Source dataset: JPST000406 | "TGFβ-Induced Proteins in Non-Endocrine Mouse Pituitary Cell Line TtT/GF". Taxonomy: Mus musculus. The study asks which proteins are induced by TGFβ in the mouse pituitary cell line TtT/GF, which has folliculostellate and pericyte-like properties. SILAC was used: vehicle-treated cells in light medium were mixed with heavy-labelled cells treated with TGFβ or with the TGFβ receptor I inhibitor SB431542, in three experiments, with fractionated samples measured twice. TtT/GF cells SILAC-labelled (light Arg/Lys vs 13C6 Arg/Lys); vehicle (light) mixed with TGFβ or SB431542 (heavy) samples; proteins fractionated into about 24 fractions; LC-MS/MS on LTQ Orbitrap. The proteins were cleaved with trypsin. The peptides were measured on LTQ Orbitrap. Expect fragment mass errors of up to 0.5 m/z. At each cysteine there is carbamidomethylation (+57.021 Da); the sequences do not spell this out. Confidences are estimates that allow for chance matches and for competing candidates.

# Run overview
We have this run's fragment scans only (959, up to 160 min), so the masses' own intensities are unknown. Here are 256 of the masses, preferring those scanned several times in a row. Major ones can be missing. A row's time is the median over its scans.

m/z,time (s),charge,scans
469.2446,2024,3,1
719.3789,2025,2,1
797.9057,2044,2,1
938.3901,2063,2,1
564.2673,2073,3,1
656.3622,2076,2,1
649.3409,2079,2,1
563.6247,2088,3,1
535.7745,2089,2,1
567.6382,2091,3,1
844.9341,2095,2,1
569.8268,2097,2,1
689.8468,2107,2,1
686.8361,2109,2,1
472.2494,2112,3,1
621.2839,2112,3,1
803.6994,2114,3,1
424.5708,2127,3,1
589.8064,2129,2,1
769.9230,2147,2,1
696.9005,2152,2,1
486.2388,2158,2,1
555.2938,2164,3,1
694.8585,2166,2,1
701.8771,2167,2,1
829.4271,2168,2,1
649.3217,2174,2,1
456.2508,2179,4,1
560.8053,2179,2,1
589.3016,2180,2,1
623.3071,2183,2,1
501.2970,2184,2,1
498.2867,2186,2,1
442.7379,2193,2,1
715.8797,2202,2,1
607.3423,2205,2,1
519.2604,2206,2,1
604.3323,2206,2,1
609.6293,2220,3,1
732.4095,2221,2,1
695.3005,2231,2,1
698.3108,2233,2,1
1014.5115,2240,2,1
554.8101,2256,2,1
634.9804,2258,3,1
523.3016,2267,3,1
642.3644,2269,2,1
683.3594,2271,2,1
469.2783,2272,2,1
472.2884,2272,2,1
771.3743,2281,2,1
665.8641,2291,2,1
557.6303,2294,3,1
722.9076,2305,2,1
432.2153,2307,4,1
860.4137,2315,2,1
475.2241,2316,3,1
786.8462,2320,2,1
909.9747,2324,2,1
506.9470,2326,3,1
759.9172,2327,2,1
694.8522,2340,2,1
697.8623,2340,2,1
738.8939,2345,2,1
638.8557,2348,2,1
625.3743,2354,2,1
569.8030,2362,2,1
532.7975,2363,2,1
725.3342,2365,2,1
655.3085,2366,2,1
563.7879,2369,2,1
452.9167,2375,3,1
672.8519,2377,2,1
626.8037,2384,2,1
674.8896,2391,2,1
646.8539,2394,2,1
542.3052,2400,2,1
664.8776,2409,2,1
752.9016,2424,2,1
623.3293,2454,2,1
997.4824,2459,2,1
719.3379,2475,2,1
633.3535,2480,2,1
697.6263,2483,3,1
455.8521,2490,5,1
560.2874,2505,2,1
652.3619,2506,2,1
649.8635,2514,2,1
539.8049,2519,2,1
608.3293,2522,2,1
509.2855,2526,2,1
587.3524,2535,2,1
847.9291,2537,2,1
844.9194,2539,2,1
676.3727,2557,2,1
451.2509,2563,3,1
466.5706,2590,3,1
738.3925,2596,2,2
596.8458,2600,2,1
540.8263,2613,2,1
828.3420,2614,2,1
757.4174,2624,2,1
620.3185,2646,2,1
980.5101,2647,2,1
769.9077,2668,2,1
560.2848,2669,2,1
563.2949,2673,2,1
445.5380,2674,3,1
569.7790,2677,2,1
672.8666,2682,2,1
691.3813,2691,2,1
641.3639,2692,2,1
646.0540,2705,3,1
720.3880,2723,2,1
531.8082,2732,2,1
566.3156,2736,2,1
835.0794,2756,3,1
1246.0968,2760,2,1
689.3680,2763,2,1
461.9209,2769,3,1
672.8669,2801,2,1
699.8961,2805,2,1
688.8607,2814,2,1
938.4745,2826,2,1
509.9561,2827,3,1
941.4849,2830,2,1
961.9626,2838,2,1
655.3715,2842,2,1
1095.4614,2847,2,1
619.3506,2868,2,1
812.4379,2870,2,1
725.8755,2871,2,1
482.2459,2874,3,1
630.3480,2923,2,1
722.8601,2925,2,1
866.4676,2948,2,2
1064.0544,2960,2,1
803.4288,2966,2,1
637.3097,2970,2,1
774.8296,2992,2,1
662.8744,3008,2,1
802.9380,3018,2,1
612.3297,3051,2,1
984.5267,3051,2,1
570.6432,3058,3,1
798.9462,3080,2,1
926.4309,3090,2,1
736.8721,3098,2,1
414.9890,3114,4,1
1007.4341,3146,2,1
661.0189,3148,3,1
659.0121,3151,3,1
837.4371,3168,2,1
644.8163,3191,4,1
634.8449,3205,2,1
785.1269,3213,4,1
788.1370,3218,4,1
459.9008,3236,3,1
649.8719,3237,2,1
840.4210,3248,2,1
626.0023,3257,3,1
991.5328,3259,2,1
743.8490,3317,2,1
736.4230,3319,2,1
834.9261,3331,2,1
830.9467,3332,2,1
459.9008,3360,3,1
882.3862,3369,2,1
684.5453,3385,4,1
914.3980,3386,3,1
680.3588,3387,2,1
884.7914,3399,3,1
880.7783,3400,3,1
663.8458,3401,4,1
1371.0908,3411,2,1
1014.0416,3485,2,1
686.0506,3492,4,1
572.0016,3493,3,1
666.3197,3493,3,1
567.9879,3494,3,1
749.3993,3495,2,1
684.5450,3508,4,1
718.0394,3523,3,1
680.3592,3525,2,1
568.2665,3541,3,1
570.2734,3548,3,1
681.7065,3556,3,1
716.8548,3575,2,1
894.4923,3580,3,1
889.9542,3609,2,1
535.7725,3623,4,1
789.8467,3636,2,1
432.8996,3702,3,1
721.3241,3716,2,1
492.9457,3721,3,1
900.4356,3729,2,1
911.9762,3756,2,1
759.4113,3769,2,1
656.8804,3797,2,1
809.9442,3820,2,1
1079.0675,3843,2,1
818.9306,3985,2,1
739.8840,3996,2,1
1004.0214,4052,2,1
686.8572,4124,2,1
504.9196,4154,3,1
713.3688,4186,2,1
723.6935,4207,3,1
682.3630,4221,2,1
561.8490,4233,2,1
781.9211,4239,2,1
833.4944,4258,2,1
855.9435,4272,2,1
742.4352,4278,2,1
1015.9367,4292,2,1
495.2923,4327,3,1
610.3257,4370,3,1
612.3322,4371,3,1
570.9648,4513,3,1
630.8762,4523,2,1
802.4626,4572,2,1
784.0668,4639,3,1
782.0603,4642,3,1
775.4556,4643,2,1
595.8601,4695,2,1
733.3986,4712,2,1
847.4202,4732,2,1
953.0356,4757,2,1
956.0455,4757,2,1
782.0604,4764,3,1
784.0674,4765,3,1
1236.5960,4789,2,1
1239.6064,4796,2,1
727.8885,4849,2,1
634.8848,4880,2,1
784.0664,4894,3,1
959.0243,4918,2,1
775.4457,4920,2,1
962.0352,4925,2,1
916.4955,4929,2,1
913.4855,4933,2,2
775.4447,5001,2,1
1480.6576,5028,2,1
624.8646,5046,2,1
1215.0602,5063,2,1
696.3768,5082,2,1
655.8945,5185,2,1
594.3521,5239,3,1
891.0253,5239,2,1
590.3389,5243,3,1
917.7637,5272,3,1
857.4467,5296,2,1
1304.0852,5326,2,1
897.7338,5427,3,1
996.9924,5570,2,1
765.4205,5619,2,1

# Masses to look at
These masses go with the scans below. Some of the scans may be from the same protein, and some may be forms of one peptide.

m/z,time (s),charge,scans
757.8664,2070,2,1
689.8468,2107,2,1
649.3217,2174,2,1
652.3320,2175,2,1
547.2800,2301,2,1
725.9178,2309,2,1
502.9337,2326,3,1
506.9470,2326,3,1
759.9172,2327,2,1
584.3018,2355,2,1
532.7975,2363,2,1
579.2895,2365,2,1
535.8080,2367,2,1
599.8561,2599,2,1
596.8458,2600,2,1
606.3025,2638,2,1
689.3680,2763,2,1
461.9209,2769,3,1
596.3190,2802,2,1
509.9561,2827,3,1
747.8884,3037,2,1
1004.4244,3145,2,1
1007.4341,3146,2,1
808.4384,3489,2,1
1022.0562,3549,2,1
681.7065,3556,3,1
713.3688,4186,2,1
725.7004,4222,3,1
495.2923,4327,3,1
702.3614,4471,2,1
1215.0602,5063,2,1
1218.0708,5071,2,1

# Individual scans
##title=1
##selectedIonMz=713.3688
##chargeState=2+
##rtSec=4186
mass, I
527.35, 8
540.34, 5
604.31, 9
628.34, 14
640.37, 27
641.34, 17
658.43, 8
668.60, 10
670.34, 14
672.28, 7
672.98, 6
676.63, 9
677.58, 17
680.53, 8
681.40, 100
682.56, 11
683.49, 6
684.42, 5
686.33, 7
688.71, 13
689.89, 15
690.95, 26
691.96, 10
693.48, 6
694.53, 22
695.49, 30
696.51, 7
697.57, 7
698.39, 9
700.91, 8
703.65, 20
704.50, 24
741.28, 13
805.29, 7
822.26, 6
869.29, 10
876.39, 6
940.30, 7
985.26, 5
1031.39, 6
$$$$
Peptide: GISDLAQHYLM[Oxidation]R[Label:13C(6)], high
From: T-complex protein 1 subunit gamma (Cct3, P80318)
Peak identities:
m/z 527.35: y8++
m/z 604.31: y4
m/z 628.34: y10++
m/z 704.50: p-H2O++
m/z 741.28: y5
m/z 805.29: b8-NH3
m/z 822.26: b8
m/z 869.29: y6
m/z 940.30: y7
m/z 985.26: b9

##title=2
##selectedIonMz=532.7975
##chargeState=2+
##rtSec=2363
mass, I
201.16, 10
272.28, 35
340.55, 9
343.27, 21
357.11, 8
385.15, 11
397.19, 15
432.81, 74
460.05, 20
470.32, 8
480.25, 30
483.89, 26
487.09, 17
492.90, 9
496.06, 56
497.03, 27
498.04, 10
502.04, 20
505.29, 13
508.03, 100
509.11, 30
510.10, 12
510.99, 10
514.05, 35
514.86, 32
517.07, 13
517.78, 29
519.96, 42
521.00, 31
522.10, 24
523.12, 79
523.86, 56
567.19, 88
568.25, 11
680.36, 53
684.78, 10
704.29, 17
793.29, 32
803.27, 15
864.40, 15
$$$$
Peptide: AEALLSHAPR, high
From: Cyclin-dependent kinase 16 (Cdk16, Q04735)
Peak identities:
m/z 201.16: b2
m/z 272.28: y2 or b3
m/z 343.27: y3
m/z 357.11: a4
m/z 385.15: b4
m/z 397.19: y7++ or b8++
m/z 432.81: y8++
m/z 470.32: a5
m/z 480.25: y4
m/z 523.86: p-H2O++
m/z 567.19: y5
m/z 568.25: y5 isotope
m/z 680.36: y6
m/z 704.29: b7-H2O
m/z 793.29: y7 or b8
m/z 864.40: y8

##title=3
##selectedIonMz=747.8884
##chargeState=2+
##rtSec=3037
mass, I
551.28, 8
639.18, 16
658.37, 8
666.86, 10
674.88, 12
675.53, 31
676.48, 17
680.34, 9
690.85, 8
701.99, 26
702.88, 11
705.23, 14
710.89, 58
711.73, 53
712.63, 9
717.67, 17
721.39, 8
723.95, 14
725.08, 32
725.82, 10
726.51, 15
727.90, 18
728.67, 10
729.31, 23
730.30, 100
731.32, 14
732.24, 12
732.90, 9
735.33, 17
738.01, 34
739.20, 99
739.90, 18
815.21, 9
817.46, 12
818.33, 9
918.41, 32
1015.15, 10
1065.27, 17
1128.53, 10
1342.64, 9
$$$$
Peptide: GGNNSFTHEALTLK[Label:13C(6)], high
From: Signal recognition particle receptor subunit alpha (Srpra, Q9DBG7)
Peak identities:
m/z 551.28: y5
m/z 680.34: y6
m/z 690.85: y12++
m/z 739.20: p-H2O++
m/z 815.21: b8
m/z 817.46: y7
m/z 918.41: y8
m/z 1015.15: b10
m/z 1065.27: y9
m/z 1128.53: b11
m/z 1342.64: b13

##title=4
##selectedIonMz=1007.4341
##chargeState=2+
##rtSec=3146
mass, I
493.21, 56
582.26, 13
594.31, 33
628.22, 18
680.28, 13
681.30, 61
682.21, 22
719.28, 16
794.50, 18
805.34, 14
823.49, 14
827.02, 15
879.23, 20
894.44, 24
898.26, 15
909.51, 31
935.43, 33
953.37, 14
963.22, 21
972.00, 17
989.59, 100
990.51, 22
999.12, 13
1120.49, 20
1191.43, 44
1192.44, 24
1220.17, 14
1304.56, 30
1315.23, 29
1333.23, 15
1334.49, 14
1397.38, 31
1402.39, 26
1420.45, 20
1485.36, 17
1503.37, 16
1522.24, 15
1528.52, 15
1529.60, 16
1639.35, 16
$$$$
Peptide: EAGVEMDDEEDLSTPNEK[Label:13C(6)], fairly high
From: Aspartate--tRNA ligase, cytoplasmic (Dars1, Q922B2)
Peak identities:
m/z 493.21: y4
m/z 594.31: y5
m/z 681.30: y6
m/z 682.21: y6 isotope
m/z 794.50: y7
m/z 879.23: y15++
m/z 909.51: y8
m/z 1220.17: b11
m/z 1333.23: b12
m/z 1397.38: y12
m/z 1402.39: b13-H2O
m/z 1420.45: b13
m/z 1528.52: y13
m/z 1529.60: y13 isotope

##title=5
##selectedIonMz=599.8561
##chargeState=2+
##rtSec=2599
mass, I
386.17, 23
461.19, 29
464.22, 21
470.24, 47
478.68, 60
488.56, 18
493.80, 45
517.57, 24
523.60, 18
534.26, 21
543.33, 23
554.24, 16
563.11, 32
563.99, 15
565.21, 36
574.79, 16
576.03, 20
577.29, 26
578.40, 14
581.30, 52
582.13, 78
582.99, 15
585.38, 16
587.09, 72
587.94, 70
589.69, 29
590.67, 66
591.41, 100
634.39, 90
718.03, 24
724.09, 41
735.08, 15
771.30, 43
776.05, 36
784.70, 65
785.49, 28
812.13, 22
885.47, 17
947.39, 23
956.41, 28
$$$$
Peptide: LEANHGLLVAR[Label:13C(6)], high
From: Caveolae-associated protein 3 (Cavin3, Q91VJ2)
Peak identities:
m/z 386.17: y7++
m/z 464.22: y4
m/z 478.68: y9++
m/z 543.33: y10++
m/z 565.21: b5
m/z 577.29: y5
m/z 590.67: p-H2O++
m/z 634.39: y6
m/z 771.30: y7
m/z 885.47: y8
m/z 947.39: b9
m/z 956.41: y9

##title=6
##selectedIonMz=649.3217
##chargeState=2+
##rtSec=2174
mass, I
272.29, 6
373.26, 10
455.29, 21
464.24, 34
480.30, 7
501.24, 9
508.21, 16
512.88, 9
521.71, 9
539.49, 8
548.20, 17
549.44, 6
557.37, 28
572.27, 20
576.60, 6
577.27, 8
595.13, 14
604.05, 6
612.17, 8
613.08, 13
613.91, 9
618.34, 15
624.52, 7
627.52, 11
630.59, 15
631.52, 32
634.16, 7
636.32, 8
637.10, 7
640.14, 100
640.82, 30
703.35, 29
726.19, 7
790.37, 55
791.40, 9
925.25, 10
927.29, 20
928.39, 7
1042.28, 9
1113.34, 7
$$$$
Peptide: ALADHSMAQTPR, high
From: Signal recognition particle receptor subunit alpha (Srpra, Q9DBG7)
Peak identities:
m/z 272.29: y2
m/z 373.26: y3
m/z 464.24: y8++
m/z 480.30: a5
m/z 501.24: y4
m/z 508.21: b5
m/z 512.88: y9-H2O++
m/z 521.71: y9++
m/z 557.37: y10++
m/z 572.27: y5
m/z 577.27: b6-H2O
m/z 595.13: b6
m/z 640.14: p-H2O++
m/z 703.35: y6
m/z 726.19: b7
m/z 790.37: y7
m/z 791.40: y7 isotope
m/z 925.25: b9
m/z 927.29: y8
m/z 928.39: y8 isotope
m/z 1042.28: y9
m/z 1113.34: y10

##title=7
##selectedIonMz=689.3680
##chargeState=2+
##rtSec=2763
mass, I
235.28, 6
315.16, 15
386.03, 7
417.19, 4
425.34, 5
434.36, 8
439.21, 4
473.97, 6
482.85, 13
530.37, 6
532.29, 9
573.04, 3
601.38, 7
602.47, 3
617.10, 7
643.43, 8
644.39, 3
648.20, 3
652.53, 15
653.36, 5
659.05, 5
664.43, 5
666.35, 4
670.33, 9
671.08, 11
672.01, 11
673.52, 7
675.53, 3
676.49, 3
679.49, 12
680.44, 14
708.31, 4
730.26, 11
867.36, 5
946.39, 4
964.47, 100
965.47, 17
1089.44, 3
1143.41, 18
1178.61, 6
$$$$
Peptide: AQDVPHSLLQGGR, high
From: Nestin (Nes, Q6P5H2)
Peak identities:
m/z 315.16: b3
m/z 417.19: y4
m/z 434.36: y8++
m/z 482.85: y9++
m/z 530.37: y5
m/z 532.29: y10++
m/z 643.43: y6
m/z 644.39: y6 isotope
m/z 648.20: b6
m/z 680.44: p-H2O++
m/z 730.26: y7
m/z 867.36: y8
m/z 964.47: y9
m/z 965.47: y9 isotope
m/z 1089.44: b10
m/z 1178.61: y11

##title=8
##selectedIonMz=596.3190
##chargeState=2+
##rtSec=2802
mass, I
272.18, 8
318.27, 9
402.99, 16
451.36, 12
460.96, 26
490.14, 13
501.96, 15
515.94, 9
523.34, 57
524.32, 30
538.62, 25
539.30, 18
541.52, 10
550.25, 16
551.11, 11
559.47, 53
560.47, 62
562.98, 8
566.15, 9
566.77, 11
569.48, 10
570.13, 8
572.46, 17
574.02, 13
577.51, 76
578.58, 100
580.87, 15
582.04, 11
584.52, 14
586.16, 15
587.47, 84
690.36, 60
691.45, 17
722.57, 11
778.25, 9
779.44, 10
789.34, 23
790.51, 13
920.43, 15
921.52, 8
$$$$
Peptide: DGVMVLSATHR[Label:13C(6)], high
From: 5'-AMP-activated protein kinase subunit beta-1 (Prkab1, Q9R078)
Peak identities:
m/z 272.18: b3
m/z 318.27: y2
m/z 402.99: b4
m/z 460.96: y8++
m/z 490.14: y4
m/z 538.62: y10++
m/z 577.51: y5
m/z 587.47: p-H2O++
m/z 690.36: y6
m/z 691.45: y6 isotope
m/z 789.34: y7
m/z 790.51: y7 isotope
m/z 920.43: y8
m/z 921.52: y8 isotope

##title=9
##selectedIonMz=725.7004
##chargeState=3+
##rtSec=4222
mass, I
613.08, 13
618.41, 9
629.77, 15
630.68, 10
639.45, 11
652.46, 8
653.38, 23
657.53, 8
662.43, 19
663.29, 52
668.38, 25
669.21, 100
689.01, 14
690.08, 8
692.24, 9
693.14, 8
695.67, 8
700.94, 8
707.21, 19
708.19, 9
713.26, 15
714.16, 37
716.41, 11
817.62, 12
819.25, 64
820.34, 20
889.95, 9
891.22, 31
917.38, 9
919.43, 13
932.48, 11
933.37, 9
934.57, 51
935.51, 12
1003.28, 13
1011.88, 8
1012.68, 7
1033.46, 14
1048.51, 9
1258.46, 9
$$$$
Peptide: VAHSFNCTPIEGMLSHQLK[Label:13C(6)], high
From: Proliferation-associated protein 2G4 (Pa2g4, P50580)
Peak identities:
m/z 618.41: y5
m/z 629.77: y11++
m/z 657.53: b12++
m/z 669.21: y17+++
m/z 817.62: y14++
m/z 891.22: y15++
m/z 917.38: b8
m/z 919.43: y8
m/z 934.57: y16++
m/z 1003.28: y17++ or b18-H2O++
m/z 1011.88: b18++
m/z 1048.51: y9

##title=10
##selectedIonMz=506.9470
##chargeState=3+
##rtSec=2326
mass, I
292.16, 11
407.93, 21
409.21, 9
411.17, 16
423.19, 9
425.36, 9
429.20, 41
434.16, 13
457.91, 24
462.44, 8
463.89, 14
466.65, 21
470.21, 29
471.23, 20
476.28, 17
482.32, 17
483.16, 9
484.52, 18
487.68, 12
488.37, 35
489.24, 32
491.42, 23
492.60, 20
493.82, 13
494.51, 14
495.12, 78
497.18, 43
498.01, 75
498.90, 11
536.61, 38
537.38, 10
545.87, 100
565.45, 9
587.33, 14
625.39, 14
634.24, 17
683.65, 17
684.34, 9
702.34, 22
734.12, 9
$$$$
Peptide: ER[Label:13C(6)]HPGSFDVVHVK[Label:13C(6)], high
From: Small ribosomal subunit protein eS4 (Rps4x, P62702)
Peak identities:
m/z 292.16: b2
m/z 409.21: b7++
m/z 411.17: b3-H2O
m/z 425.36: y7++
m/z 429.20: b3
m/z 466.65: b8++
m/z 488.37: y4
m/z 497.18: y9++
m/z 545.87: y10++
m/z 587.33: y5
m/z 634.24: b11++
m/z 702.34: y6

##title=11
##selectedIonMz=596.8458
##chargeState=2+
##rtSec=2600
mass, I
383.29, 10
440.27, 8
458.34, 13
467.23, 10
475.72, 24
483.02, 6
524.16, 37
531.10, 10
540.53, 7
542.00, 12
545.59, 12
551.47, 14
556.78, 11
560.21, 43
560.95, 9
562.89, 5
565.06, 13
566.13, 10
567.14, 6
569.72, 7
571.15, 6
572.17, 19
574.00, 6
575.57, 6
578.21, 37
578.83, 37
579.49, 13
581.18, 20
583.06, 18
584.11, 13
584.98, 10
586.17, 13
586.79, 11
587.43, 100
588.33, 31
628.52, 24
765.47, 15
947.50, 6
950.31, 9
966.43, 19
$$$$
Relative to scan 5, this peptide measures about 6.02 Da lighter. Recurring here: scan 5's b9. Moved by the same mass, divided by the ion's charge: that scan's y4 to 458.34, y6 to 628.52, y7 to 765.47, y7++ to 383.29, y9++ to 475.72.
Peptide: LEANHGLLVAR, high
From: Caveolae-associated protein 3 (Cavin3, Q91VJ2)
Peak identities:
m/z 383.29: y7++
m/z 440.27: y4-H2O or y8++
m/z 458.34: y4
m/z 475.72: y9++
m/z 540.53: y10++
m/z 587.43: p-H2O++
m/z 628.52: y6
m/z 765.47: y7
m/z 947.50: b9

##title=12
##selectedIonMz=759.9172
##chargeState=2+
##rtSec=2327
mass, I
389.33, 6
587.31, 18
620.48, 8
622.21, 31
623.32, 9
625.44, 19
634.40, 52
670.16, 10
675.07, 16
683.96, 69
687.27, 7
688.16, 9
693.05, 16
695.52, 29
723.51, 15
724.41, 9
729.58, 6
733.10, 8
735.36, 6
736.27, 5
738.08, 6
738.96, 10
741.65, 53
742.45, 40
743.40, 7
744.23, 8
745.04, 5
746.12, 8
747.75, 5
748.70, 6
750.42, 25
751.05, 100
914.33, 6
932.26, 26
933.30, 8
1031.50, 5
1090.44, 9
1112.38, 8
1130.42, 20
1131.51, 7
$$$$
Peptide: ER[Label:13C(6)]HPGSFDVVHVK[Label:13C(6)], high
From: Small ribosomal subunit protein eS4 (Rps4x, P62702)
Peak identities:
m/z 587.31: y5
m/z 634.40: b11++
m/z 670.16: b6
m/z 683.96: b12++
m/z 695.52: y12++
m/z 751.05: p-H2O++
m/z 914.33: b8-H2O
m/z 932.26: b8
m/z 933.30: b8 isotope
m/z 1031.50: b9
m/z 1090.44: y10
m/z 1112.38: b10-H2O
m/z 1130.42: b10
m/z 1131.51: b10 isotope

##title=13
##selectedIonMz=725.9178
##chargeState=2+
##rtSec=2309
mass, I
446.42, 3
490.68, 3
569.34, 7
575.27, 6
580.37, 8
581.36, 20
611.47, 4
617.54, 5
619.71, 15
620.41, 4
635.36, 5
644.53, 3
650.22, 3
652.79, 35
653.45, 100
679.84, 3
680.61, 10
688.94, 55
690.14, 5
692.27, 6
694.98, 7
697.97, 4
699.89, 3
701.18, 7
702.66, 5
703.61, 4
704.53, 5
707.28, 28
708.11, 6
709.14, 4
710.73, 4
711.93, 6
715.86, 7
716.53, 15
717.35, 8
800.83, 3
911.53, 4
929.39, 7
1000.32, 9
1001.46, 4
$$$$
Peptide: IVTHAQLLEQHR[Label:13C(6)], fairly high
From: Multifunctional protein CAD (Cad, B2RQC6)
Peak identities:
m/z 575.27: y4
m/z 619.71: y10++
m/z 650.22: b6
m/z 716.53: p-H2O++
m/z 911.53: y7-H2O
m/z 929.39: y7
m/z 1000.32: y8
m/z 1001.46: y8 isotope

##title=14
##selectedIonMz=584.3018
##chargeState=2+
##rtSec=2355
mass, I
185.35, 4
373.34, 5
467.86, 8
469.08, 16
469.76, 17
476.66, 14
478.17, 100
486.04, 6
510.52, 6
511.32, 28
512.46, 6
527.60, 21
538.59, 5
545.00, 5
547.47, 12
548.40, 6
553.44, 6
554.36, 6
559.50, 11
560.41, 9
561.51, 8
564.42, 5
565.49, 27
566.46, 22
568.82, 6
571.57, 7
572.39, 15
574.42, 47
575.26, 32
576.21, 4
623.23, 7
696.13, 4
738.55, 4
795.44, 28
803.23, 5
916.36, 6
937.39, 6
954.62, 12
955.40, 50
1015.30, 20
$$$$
Peptide: LVCGDHSFVK[Label:13C(6)], high
From: Myeloid cell nuclear differentiation antigen-like protein (Mndal, D0QMC3) (or a close relative)
Peak identities:
m/z 373.34: b3
m/z 469.08: y4-NH3 or y8-H2O++
m/z 478.17: y8++
m/z 486.04: y4
m/z 527.60: y9++
m/z 545.00: b5
m/z 623.23: y5
m/z 795.44: y7
m/z 916.36: b8
m/z 937.39: y8-H2O
m/z 955.40: y8
m/z 1015.30: b9

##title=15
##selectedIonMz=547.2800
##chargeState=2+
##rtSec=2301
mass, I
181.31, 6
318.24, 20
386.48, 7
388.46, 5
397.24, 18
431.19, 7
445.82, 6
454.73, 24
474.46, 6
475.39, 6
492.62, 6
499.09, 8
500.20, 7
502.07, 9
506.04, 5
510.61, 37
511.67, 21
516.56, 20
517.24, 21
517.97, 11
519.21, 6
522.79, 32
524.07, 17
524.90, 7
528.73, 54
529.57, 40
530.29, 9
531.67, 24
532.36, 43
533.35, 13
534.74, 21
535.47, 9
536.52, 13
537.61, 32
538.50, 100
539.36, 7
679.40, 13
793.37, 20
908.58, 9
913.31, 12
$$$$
Peptide: ANDNFTIHR[Label:13C(6)], high
From: von Willebrand factor A domain-containing protein 5A (Vwa5a, Q99KC8)
Peak identities:
m/z 181.31: y1
m/z 318.24: y2
m/z 388.46: y6-H2O++
m/z 397.24: b4-H2O or y6++
m/z 431.19: y3
m/z 445.82: y7-H2O++
m/z 454.73: y7++
m/z 532.36: y4
m/z 533.35: y4 isotope
m/z 538.50: p-H2O++
m/z 679.40: y5
m/z 793.37: y6
m/z 908.58: y7
m/z 913.31: b8

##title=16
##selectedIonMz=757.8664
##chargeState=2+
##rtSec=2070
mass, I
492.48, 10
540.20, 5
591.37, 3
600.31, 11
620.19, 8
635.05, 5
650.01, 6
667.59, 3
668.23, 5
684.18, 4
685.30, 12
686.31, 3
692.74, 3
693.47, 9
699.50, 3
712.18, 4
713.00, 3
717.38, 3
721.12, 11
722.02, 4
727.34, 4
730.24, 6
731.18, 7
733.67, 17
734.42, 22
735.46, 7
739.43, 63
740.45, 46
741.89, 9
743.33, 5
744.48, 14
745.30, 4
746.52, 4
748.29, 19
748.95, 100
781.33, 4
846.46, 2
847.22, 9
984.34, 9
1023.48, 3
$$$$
Peptide: EWSQHINGASHSR[Label:13C(6)], high
From: Matrin-3 (Matr3, Q8K310)
Peak identities:
m/z 492.48: y4 or y9++
m/z 600.31: y11++
m/z 620.19: y6
m/z 668.23: b5
m/z 693.47: y12++
m/z 734.42: y7
m/z 735.46: y7 isotope
m/z 748.95: p-H2O++
m/z 781.33: b6
m/z 847.22: y8
m/z 984.34: y9
m/z 1023.48: b9

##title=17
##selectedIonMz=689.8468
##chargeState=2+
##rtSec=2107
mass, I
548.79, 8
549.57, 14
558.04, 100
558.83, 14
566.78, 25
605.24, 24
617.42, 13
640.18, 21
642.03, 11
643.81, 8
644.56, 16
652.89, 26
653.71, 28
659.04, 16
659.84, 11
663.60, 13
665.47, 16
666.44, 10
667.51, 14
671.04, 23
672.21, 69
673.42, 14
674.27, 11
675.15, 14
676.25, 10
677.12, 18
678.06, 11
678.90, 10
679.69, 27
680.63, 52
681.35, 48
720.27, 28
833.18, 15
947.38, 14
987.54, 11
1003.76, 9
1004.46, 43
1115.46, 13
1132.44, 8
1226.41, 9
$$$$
Peptide: VFQGNLDNNSHK[Label:13C(6)], high
From: Lactadherin (Mfge8, P21956)
Peak identities:
m/z 566.78: y10++
m/z 605.24: y5
m/z 680.63: p-H2O++
m/z 720.27: y6
m/z 947.38: y8
m/z 1004.46: y9
m/z 1115.46: y10-NH3
m/z 1132.44: y10
m/z 1226.41: b11

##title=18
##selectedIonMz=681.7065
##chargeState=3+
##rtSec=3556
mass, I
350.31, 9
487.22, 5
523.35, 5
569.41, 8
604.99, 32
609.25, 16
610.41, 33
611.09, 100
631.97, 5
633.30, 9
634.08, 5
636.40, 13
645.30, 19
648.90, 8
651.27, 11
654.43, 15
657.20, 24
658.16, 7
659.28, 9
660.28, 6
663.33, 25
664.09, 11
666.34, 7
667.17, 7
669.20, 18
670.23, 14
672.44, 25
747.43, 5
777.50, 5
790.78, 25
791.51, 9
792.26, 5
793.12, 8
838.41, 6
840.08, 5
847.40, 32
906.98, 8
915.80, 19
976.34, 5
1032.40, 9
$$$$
Peptide: VIHLSNLPHSGYSDSAVLK[Label:13C(6)], high
From: Matrin-3 (Matr3, Q8K310)
Peak identities:
m/z 350.31: b3
m/z 523.35: y5
m/z 569.41: b11-H2O++
m/z 604.99: y17-H2O+++
m/z 611.09: y17+++
m/z 648.90: y18+++
m/z 651.27: b12-NH3++ or b12-H2O++
m/z 747.43: y14++
m/z 777.50: b7
m/z 790.78: y15++
m/z 838.41: y16-H2O++
m/z 840.08: b16++
m/z 847.40: y16++
m/z 906.98: y17-H2O++
m/z 915.80: y17++
m/z 1032.40: y10

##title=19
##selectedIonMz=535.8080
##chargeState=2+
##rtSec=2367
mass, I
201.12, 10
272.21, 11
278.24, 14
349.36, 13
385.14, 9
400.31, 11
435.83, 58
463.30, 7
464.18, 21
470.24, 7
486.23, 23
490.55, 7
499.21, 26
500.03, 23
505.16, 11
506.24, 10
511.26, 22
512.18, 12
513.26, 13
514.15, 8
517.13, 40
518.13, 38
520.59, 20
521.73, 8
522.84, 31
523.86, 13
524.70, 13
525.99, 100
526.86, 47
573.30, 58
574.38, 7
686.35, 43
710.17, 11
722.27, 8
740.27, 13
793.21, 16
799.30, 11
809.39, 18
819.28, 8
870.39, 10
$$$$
Relative to scan 2, the neutral mass is about 6.02 Da heavier. The peaks in common include that scan's b2 and b4. Shifted by that mass: scan 2's y3 to 349.36, y4 to 486.23, y5 to 573.30, y6 to 686.35, y8 to 870.39.
Peptide: AEALLSHAPR[Label:13C(6)], high
From: Cyclin-dependent kinase 16 (Cdk16, Q04735)
Peak identities:
m/z 201.12: b2
m/z 272.21: b3
m/z 278.24: y2
m/z 349.36: y3
m/z 385.14: b4
m/z 400.31: y7++
m/z 435.83: y8++
m/z 470.24: a5
m/z 486.23: y4
m/z 573.30: y5
m/z 574.38: y5 isotope
m/z 686.35: y6
m/z 722.27: b7
m/z 793.21: b8
m/z 799.30: y7
m/z 870.39: y8

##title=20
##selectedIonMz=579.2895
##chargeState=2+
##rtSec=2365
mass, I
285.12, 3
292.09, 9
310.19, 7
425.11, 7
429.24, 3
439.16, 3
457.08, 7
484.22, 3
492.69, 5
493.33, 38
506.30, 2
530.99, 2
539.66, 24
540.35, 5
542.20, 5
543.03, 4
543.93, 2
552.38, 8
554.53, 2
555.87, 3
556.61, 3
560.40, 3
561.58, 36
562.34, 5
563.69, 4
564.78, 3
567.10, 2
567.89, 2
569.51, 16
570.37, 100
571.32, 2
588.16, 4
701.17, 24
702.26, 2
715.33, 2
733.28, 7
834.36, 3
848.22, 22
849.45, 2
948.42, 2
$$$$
Peptide: GDHFLYTNGK[Label:13C(6)], high
From: WD repeat-containing protein 1 (Wdr1, O88342)
Peak identities:
m/z 292.09: b3-H2O
m/z 310.19: b3
m/z 425.11: y4
m/z 439.16: b4-H2O
m/z 457.08: b4
m/z 493.33: y8++
m/z 570.37: p-H2O++
m/z 588.16: y5
m/z 701.17: y6
m/z 702.26: y6 isotope
m/z 715.33: b6-H2O
m/z 733.28: b6
m/z 834.36: b7
m/z 848.22: y7
m/z 948.42: b8

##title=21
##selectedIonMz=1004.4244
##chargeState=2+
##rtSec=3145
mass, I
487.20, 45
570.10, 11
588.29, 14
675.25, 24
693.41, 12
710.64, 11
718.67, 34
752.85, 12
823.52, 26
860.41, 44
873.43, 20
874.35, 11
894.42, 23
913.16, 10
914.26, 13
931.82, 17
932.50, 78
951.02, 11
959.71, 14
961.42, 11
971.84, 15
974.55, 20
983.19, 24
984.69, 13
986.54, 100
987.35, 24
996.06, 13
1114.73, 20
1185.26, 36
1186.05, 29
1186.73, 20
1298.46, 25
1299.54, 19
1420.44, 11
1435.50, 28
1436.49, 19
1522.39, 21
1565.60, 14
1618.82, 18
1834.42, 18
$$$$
Relative to scan 4, this peptide measures about 6.02 Da lighter. The peaks in common include that scan's b13. Moved by the same mass: scan 4's y4 to 487.20, y5 to 588.29, y6 to 675.25, y13 to 1522.39.
Peptide: EAGVEMDDEEDLSTPNEK, fairly high
From: Aspartate--tRNA ligase, cytoplasmic (Dars1, Q922B2)
Peak identities:
m/z 487.20: y4
m/z 570.10: y5-H2O
m/z 588.29: y5
m/z 675.25: y6
m/z 752.85: y13-H2O++
m/z 1420.44: b13
m/z 1522.39: y13
m/z 1618.82: b15

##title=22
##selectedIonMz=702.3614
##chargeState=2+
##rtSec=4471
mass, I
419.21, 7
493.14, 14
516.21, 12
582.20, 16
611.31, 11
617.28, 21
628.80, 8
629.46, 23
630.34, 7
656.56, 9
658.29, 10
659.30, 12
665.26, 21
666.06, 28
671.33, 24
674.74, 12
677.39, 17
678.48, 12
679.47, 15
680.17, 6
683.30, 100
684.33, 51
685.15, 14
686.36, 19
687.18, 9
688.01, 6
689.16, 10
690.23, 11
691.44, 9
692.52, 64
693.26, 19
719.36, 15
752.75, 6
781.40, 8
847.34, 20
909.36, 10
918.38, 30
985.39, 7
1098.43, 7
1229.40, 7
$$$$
Relative to scan 1, the neutral mass is about 22.01 Da lighter. Recurring here: that scan's b9. Shifted by that mass, divided by the ion's charge: scan 1's y4 to 582.20, y5 to 719.36, y6 to 847.34, y7 to 918.38, y8++ to 516.21.
Peptide: GISDLAQHYLMR, high
From: T-complex protein 1 subunit gamma (Cct3, P80318)
Peak identities:
m/z 419.21: y3
m/z 493.14: b9++
m/z 516.21: y8++
m/z 582.20: y4
m/z 617.28: y10++
m/z 693.26: p-H2O++
m/z 719.36: y5
m/z 847.34: y6
m/z 918.38: y7
m/z 985.39: b9
m/z 1098.43: b10
m/z 1229.40: b11

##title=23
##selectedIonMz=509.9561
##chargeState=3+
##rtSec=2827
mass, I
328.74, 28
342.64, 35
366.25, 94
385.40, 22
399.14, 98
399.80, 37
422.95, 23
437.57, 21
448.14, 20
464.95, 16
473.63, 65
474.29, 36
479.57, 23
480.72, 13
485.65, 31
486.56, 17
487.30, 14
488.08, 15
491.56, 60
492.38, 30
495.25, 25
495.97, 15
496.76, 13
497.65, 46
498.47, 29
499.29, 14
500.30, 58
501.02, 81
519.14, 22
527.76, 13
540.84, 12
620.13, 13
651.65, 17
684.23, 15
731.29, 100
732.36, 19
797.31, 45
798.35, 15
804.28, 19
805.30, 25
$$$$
Peptide: AHQHPLLPDAPGIR[Label:13C(6)], fairly high
From: Endosialin (Cd248, Q91V98)
Peak identities:
m/z 342.64: b6++
m/z 366.25: y7++
m/z 399.14: b7++
m/z 422.95: y8++
m/z 448.14: y4
m/z 519.14: y5
m/z 527.76: y10++
m/z 540.84: b10++
m/z 684.23: b6
m/z 731.29: y7
m/z 732.36: y7 isotope
m/z 797.31: b7
m/z 798.35: b7 isotope

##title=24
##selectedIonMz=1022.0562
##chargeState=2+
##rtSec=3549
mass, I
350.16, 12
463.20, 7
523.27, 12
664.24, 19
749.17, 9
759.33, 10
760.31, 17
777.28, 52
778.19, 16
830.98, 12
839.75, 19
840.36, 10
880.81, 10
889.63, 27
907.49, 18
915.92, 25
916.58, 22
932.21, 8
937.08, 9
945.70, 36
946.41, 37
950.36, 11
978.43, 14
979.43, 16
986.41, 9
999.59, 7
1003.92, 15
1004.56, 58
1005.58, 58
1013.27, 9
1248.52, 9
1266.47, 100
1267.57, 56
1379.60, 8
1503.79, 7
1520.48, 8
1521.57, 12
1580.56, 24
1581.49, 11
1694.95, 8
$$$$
Same neutral mass as scan 18, in a different charge state and at about the same time. The peaks in common include scan 18's b3, b7, b16++, y5 and y17++.
Peptide: VIHLSNLPHSGYSDSAVLK[Label:13C(6)], high
From: Matrin-3 (Matr3, Q8K310)
Peak identities:
m/z 350.16: b3
m/z 463.20: b4
m/z 523.27: y5
m/z 664.24: b6
m/z 749.17: a7
m/z 759.33: b7-H2O
m/z 760.31: b7-NH3
m/z 777.28: b7
m/z 778.19: b7 isotope
m/z 839.75: b16++
m/z 889.63: b17++
m/z 915.92: y17++
m/z 946.41: b18++
m/z 1013.27: p-H2O++
m/z 1248.52: y12-H2O
m/z 1266.47: y12
m/z 1267.57: y12 isotope
m/z 1379.60: y13
m/z 1503.79: b14-NH3
m/z 1520.48: b14
m/z 1580.56: y15
m/z 1581.49: y15 isotope

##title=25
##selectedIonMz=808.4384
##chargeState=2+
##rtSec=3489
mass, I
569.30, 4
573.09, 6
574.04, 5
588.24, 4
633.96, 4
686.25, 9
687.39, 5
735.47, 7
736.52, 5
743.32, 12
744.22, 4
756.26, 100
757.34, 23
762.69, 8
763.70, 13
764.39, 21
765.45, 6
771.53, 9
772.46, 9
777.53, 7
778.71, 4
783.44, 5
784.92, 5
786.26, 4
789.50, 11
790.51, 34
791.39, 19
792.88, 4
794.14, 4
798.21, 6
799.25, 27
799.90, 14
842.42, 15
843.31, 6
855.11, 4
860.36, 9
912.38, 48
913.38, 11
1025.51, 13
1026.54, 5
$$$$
Peptide: EGYLQIGVPAQAAHR[Label:13C(6)], high
From: Liver carboxylesterase 1 (Ces1, Q8VCC2)
Peak identities:
m/z 573.09: b5-H2O
m/z 588.24: y5
m/z 633.96: y12++
m/z 686.25: b6-H2O
m/z 743.32: b7-H2O
m/z 756.26: y7
m/z 757.34: y7 isotope
m/z 799.25: p-H2O++
m/z 842.42: b8-H2O
m/z 860.36: b8
m/z 912.38: y9
m/z 913.38: y9 isotope
m/z 1025.51: y10
m/z 1026.54: y10 isotope

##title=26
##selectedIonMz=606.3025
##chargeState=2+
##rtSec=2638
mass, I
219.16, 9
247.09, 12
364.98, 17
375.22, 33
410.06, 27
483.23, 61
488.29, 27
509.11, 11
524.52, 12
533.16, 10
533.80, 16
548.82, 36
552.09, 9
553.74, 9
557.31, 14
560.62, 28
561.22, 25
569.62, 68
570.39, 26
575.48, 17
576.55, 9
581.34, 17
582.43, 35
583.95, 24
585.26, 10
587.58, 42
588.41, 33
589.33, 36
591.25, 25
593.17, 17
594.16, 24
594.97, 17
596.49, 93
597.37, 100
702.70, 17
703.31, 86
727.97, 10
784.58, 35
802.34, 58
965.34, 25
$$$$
Peptide: DMYVNTIGHR[Label:13C(6)], high
From: Enoyl-CoA delta isomerase 1, mitochondrial (Eci1, P42125)
Peak identities:
m/z 219.16: a2
m/z 247.09: b2
m/z 375.22: y3
m/z 410.06: b3
m/z 483.23: y8++
m/z 488.29: y4
m/z 509.11: b4
m/z 548.82: y9++
m/z 589.33: y5
m/z 597.37: p-H2O++
m/z 703.31: y6
m/z 802.34: y7
m/z 965.34: y8

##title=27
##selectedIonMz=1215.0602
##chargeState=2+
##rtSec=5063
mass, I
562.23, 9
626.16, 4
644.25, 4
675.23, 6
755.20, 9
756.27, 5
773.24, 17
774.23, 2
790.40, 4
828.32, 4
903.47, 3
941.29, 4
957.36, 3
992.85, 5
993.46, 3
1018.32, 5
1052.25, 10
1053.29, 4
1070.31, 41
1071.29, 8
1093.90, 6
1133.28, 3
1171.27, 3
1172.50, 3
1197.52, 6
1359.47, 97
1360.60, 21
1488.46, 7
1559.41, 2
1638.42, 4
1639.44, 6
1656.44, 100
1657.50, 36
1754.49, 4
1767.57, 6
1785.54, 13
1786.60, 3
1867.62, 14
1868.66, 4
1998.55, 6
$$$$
Peptide: IESDAQEPAEPEDDLDIMLGNK, high
From: Eukaryotic translation initiation factor 2 subunit 2 (Eif2s2, Q99L45)
Peak identities:
m/z 562.23: y5
m/z 626.16: b6-H2O
m/z 644.25: b6
m/z 675.23: y6
m/z 755.20: b7-H2O
m/z 773.24: b7
m/z 774.23: b7 isotope
m/z 790.40: y7
m/z 903.47: y8
m/z 941.29: b9
m/z 957.36: y17++
m/z 992.85: y18++
m/z 1018.32: y9
m/z 1052.25: b10-H2O
m/z 1070.31: b10
m/z 1071.29: b10 isotope
m/z 1093.90: y20++
m/z 1133.28: y10
m/z 1359.47: y12
m/z 1360.60: y12 isotope
m/z 1488.46: y13
m/z 1559.41: y14
m/z 1638.42: y15-H2O
m/z 1639.44: b15
m/z 1656.44: y15
m/z 1657.50: y15 isotope
m/z 1754.49: b16
m/z 1767.57: y16-H2O
m/z 1785.54: y16
m/z 1786.60: y16 isotope
m/z 1867.62: b17
m/z 1868.66: b17 isotope
m/z 1998.55: b18

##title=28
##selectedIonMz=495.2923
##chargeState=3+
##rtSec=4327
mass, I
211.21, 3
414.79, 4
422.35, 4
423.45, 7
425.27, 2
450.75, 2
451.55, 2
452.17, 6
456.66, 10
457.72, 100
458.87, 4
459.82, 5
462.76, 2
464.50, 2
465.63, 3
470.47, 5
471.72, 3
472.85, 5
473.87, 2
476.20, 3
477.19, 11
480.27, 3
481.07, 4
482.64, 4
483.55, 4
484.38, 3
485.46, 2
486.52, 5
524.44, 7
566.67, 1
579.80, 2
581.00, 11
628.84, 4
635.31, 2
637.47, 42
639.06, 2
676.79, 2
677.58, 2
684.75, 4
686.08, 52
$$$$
Peptide: IPLLSDLNHQISK[Label:13C(6)], high
From: Peroxiredoxin-4 (Prdx4, O08807)
Peak identities:
m/z 211.21: b2
m/z 423.45: y7++
m/z 457.72: y12+++
m/z 581.00: y10++
m/z 637.47: y11++
m/z 686.08: y12++

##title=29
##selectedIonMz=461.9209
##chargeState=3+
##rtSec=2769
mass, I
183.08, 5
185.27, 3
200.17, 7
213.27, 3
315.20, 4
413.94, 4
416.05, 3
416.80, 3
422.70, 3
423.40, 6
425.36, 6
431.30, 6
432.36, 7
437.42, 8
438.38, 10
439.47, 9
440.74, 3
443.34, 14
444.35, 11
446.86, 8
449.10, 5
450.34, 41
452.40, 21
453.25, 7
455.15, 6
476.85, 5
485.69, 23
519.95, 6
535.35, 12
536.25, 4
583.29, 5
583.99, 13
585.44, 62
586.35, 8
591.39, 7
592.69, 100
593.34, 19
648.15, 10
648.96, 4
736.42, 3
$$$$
Compared with scan 7, this peptide measures about 6.02 Da heavier. Shared peaks include scan 7's b3. Moved by the same mass, divided by the ion's charge: scan 7's y4 to 423.40, y7 to 736.42, y8++ to 437.42, y9++ to 485.69, y10++ to 535.35.
Peptide: AQDVPHSLLQGGR[Label:13C(6)], high
From: Nestin (Nes, Q6P5H2)
Peak identities:
m/z 183.08: b2-NH3
m/z 200.17: b2
m/z 315.20: b3
m/z 423.40: y4
m/z 437.42: y8++
m/z 438.38: y12+++
m/z 485.69: y9++
m/z 535.35: y10++
m/z 583.99: y11-H2O++
m/z 592.69: y11++
m/z 648.15: y12-H2O++ or b6
m/z 736.42: y7

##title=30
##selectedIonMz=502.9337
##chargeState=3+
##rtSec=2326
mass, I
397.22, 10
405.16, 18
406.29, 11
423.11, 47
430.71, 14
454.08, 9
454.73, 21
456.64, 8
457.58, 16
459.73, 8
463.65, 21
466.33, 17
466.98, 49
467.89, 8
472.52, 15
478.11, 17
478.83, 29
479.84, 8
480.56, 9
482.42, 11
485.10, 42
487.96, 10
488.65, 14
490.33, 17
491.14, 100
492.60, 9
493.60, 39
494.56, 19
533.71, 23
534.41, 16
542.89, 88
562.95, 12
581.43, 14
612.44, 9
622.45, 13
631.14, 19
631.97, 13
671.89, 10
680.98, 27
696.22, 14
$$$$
Peptide: ERHPGSFDVVHVK, high
From: Small ribosomal subunit protein eS4 (Rps4x, P62702)
Peak identities:
m/z 405.16: b3-H2O
m/z 423.11: b3
m/z 456.64: y8-H2O++
m/z 463.65: b8++
m/z 482.42: y4
m/z 542.89: y10++
m/z 562.95: b10++
m/z 581.43: y5
m/z 696.22: y6

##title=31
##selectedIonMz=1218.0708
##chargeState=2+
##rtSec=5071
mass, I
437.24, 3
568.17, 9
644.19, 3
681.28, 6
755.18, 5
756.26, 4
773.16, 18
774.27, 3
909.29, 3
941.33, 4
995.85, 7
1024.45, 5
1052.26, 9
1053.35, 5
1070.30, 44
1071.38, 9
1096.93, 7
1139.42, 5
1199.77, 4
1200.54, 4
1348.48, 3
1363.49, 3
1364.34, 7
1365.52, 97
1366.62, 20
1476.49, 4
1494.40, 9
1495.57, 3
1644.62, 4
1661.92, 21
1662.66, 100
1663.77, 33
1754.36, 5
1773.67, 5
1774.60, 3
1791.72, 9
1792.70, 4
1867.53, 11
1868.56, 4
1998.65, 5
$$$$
Compared with scan 27, the neutral mass is about 6.02 Da heavier. Shared peaks include that scan's b6, b7, b9, b10, b17 and b18. Moved by the same mass: that scan's y5 to 568.17, y6 to 681.28, y8 to 909.29, y9 to 1024.45, y10 to 1139.42.
Peptide: IESDAQEPAEPEDDLDIMLGNK[Label:13C(6)], high
From: Eukaryotic translation initiation factor 2 subunit 2 (Eif2s2, Q99L45)
Peak identities:
m/z 437.24: y4
m/z 568.17: y5
m/z 644.19: b6
m/z 681.28: y6
m/z 755.18: b7-H2O
m/z 773.16: b7
m/z 909.29: y8
m/z 941.33: b9
m/z 995.85: y18++
m/z 1024.45: y9
m/z 1052.26: b10-H2O
m/z 1070.30: b10
m/z 1071.38: b10 isotope
m/z 1096.93: y20++
m/z 1139.42: y10
m/z 1348.48: y12-NH3
m/z 1365.52: y12
m/z 1366.62: y12 isotope
m/z 1476.49: y13-H2O
m/z 1494.40: y13
m/z 1495.57: y13 isotope
m/z 1644.62: y15-H2O
m/z 1662.66: y15
m/z 1663.77: y15 isotope
m/z 1773.67: y16-H2O
m/z 1791.72: y16
m/z 1792.70: y16 isotope
m/z 1867.53: b17
m/z 1868.56: b17 isotope
m/z 1998.65: b18

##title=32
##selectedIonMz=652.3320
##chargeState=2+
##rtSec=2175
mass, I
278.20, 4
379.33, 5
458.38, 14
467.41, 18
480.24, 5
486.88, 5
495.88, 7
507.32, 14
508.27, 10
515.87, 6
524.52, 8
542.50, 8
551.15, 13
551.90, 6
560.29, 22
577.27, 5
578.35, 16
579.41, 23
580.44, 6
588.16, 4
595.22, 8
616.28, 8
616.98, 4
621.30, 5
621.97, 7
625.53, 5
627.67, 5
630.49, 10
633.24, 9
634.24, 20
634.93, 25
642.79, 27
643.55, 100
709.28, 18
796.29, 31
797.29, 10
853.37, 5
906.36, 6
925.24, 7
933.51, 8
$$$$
Against scan 6, this peptide measures about 6.02 Da heavier. The peaks in common include that scan's b6 and b9. Moved by the same mass: that scan's y2 to 278.20, y3 to 379.33, y4 to 507.32, y5 to 578.35, y6 to 709.28.
Peptide: ALADHSMAQTPR[Label:13C(6)], high
From: Signal recognition particle receptor subunit alpha (Srpra, Q9DBG7)
Peak identities:
m/z 278.20: y2
m/z 379.33: y3
m/z 458.38: y8-H2O++
m/z 467.41: y8++
m/z 480.24: a5
m/z 507.32: y4
m/z 560.29: y5-H2O or y10++
m/z 577.27: b6-H2O
m/z 578.35: y5
m/z 595.22: b6
m/z 616.98: y11++
m/z 643.55: p-H2O++
m/z 709.28: y6
m/z 796.29: y7
m/z 925.24: b9
m/z 933.51: y8

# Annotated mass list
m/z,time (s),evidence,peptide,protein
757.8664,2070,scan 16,EWSQHINGASHSR[Label:13C(6)],Matr3
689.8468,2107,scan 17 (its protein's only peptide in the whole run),VFQGNLDNNSHK[Label:13C(6)],Mfge8 (rests on one peptide)
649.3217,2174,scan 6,ALADHSMAQTPR,Srpra
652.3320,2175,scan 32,ALADHSMAQTPR[Label:13C(6)],Srpra
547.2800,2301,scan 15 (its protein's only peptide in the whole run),ANDNFTIHR[Label:13C(6)],Vwa5a (rests on one peptide)
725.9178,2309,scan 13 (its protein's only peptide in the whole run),IVTHAQLLEQHR[Label:13C(6)],Cad (rests on one peptide)
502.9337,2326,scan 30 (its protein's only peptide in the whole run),ERHPGSFDVVHVK,Rps4x (rests on one peptide)
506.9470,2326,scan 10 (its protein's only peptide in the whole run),ER[Label:13C(6)]HPGSFDVVHVK[Label:13C(6)],Rps4x (rests on one peptide)
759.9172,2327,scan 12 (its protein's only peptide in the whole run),ER[Label:13C(6)]HPGSFDVVHVK[Label:13C(6)],Rps4x (rests on one peptide)
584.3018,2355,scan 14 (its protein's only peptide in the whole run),LVCGDHSFVK[Label:13C(6)],Mndal (or a close relative) (rests on one peptide)
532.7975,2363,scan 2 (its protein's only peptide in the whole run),AEALLSHAPR,Cdk16 (rests on one peptide)
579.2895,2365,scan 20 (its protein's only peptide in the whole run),GDHFLYTNGK[Label:13C(6)],Wdr1 (rests on one peptide)
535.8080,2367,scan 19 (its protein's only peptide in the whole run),AEALLSHAPR[Label:13C(6)],Cdk16 (rests on one peptide)
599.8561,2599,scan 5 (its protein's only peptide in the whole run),LEANHGLLVAR[Label:13C(6)],Cavin3 (rests on one peptide)
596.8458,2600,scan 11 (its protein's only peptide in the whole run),LEANHGLLVAR,Cavin3 (rests on one peptide)
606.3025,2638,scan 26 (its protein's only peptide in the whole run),DMYVNTIGHR[Label:13C(6)],Eci1 (rests on one peptide)
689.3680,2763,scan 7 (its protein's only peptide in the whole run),AQDVPHSLLQGGR,Nes (rests on one peptide)
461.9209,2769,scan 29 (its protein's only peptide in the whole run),AQDVPHSLLQGGR[Label:13C(6)],Nes (rests on one peptide)
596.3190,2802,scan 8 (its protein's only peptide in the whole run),DGVMVLSATHR[Label:13C(6)],Prkab1 (rests on one peptide)
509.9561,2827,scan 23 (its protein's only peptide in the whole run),AHQHPLLPDAPGIR[Label:13C(6)],Cd248 (rests on one peptide)
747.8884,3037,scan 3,GGNNSFTHEALTLK[Label:13C(6)],Srpra
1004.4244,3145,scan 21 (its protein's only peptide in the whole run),EAGVEMDDEEDLSTPNEK,Dars1 (rests on one peptide)
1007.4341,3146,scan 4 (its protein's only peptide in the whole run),EAGVEMDDEEDLSTPNEK[Label:13C(6)],Dars1 (rests on one peptide)
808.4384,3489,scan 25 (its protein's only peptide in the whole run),EGYLQIGVPAQAAHR[Label:13C(6)],Ces1 (rests on one peptide)
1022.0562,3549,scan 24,VIHLSNLPHSGYSDSAVLK[Label:13C(6)],Matr3
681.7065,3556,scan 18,VIHLSNLPHSGYSDSAVLK[Label:13C(6)],Matr3
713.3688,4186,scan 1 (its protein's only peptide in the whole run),GISDLAQHYLM[Oxidation]R[Label:13C(6)],Cct3 (rests on one peptide)
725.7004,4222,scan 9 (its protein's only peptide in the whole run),VAHSFNCTPIEGMLSHQLK[Label:13C(6)],Pa2g4 (rests on one peptide)
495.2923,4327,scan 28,IPLLSDLNHQISK[Label:13C(6)],Prdx4
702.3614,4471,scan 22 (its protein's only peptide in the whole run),GISDLAQHYLMR,Cct3 (rests on one peptide)
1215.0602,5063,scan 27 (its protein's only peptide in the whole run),IESDAQEPAEPEDDLDIMLGNK,Eif2s2 (rests on one peptide)
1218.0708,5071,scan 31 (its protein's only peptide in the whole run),IESDAQEPAEPEDDLDIMLGNK[Label:13C(6)],Eif2s2 (rests on one peptide)

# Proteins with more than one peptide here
- Scans 3, 6 and 32: 2 peptides of Signal recognition particle receptor subunit alpha (Srpra, Q9DBG7). These scans cover residues 42-55 and 567-578 of its 636 residues.
- Scans 16, 18 and 24: 2 peptides of Matrin-3 (Matr3, Q8K310). These scans cover residues 305-317 and 497-515 of its 846 residues.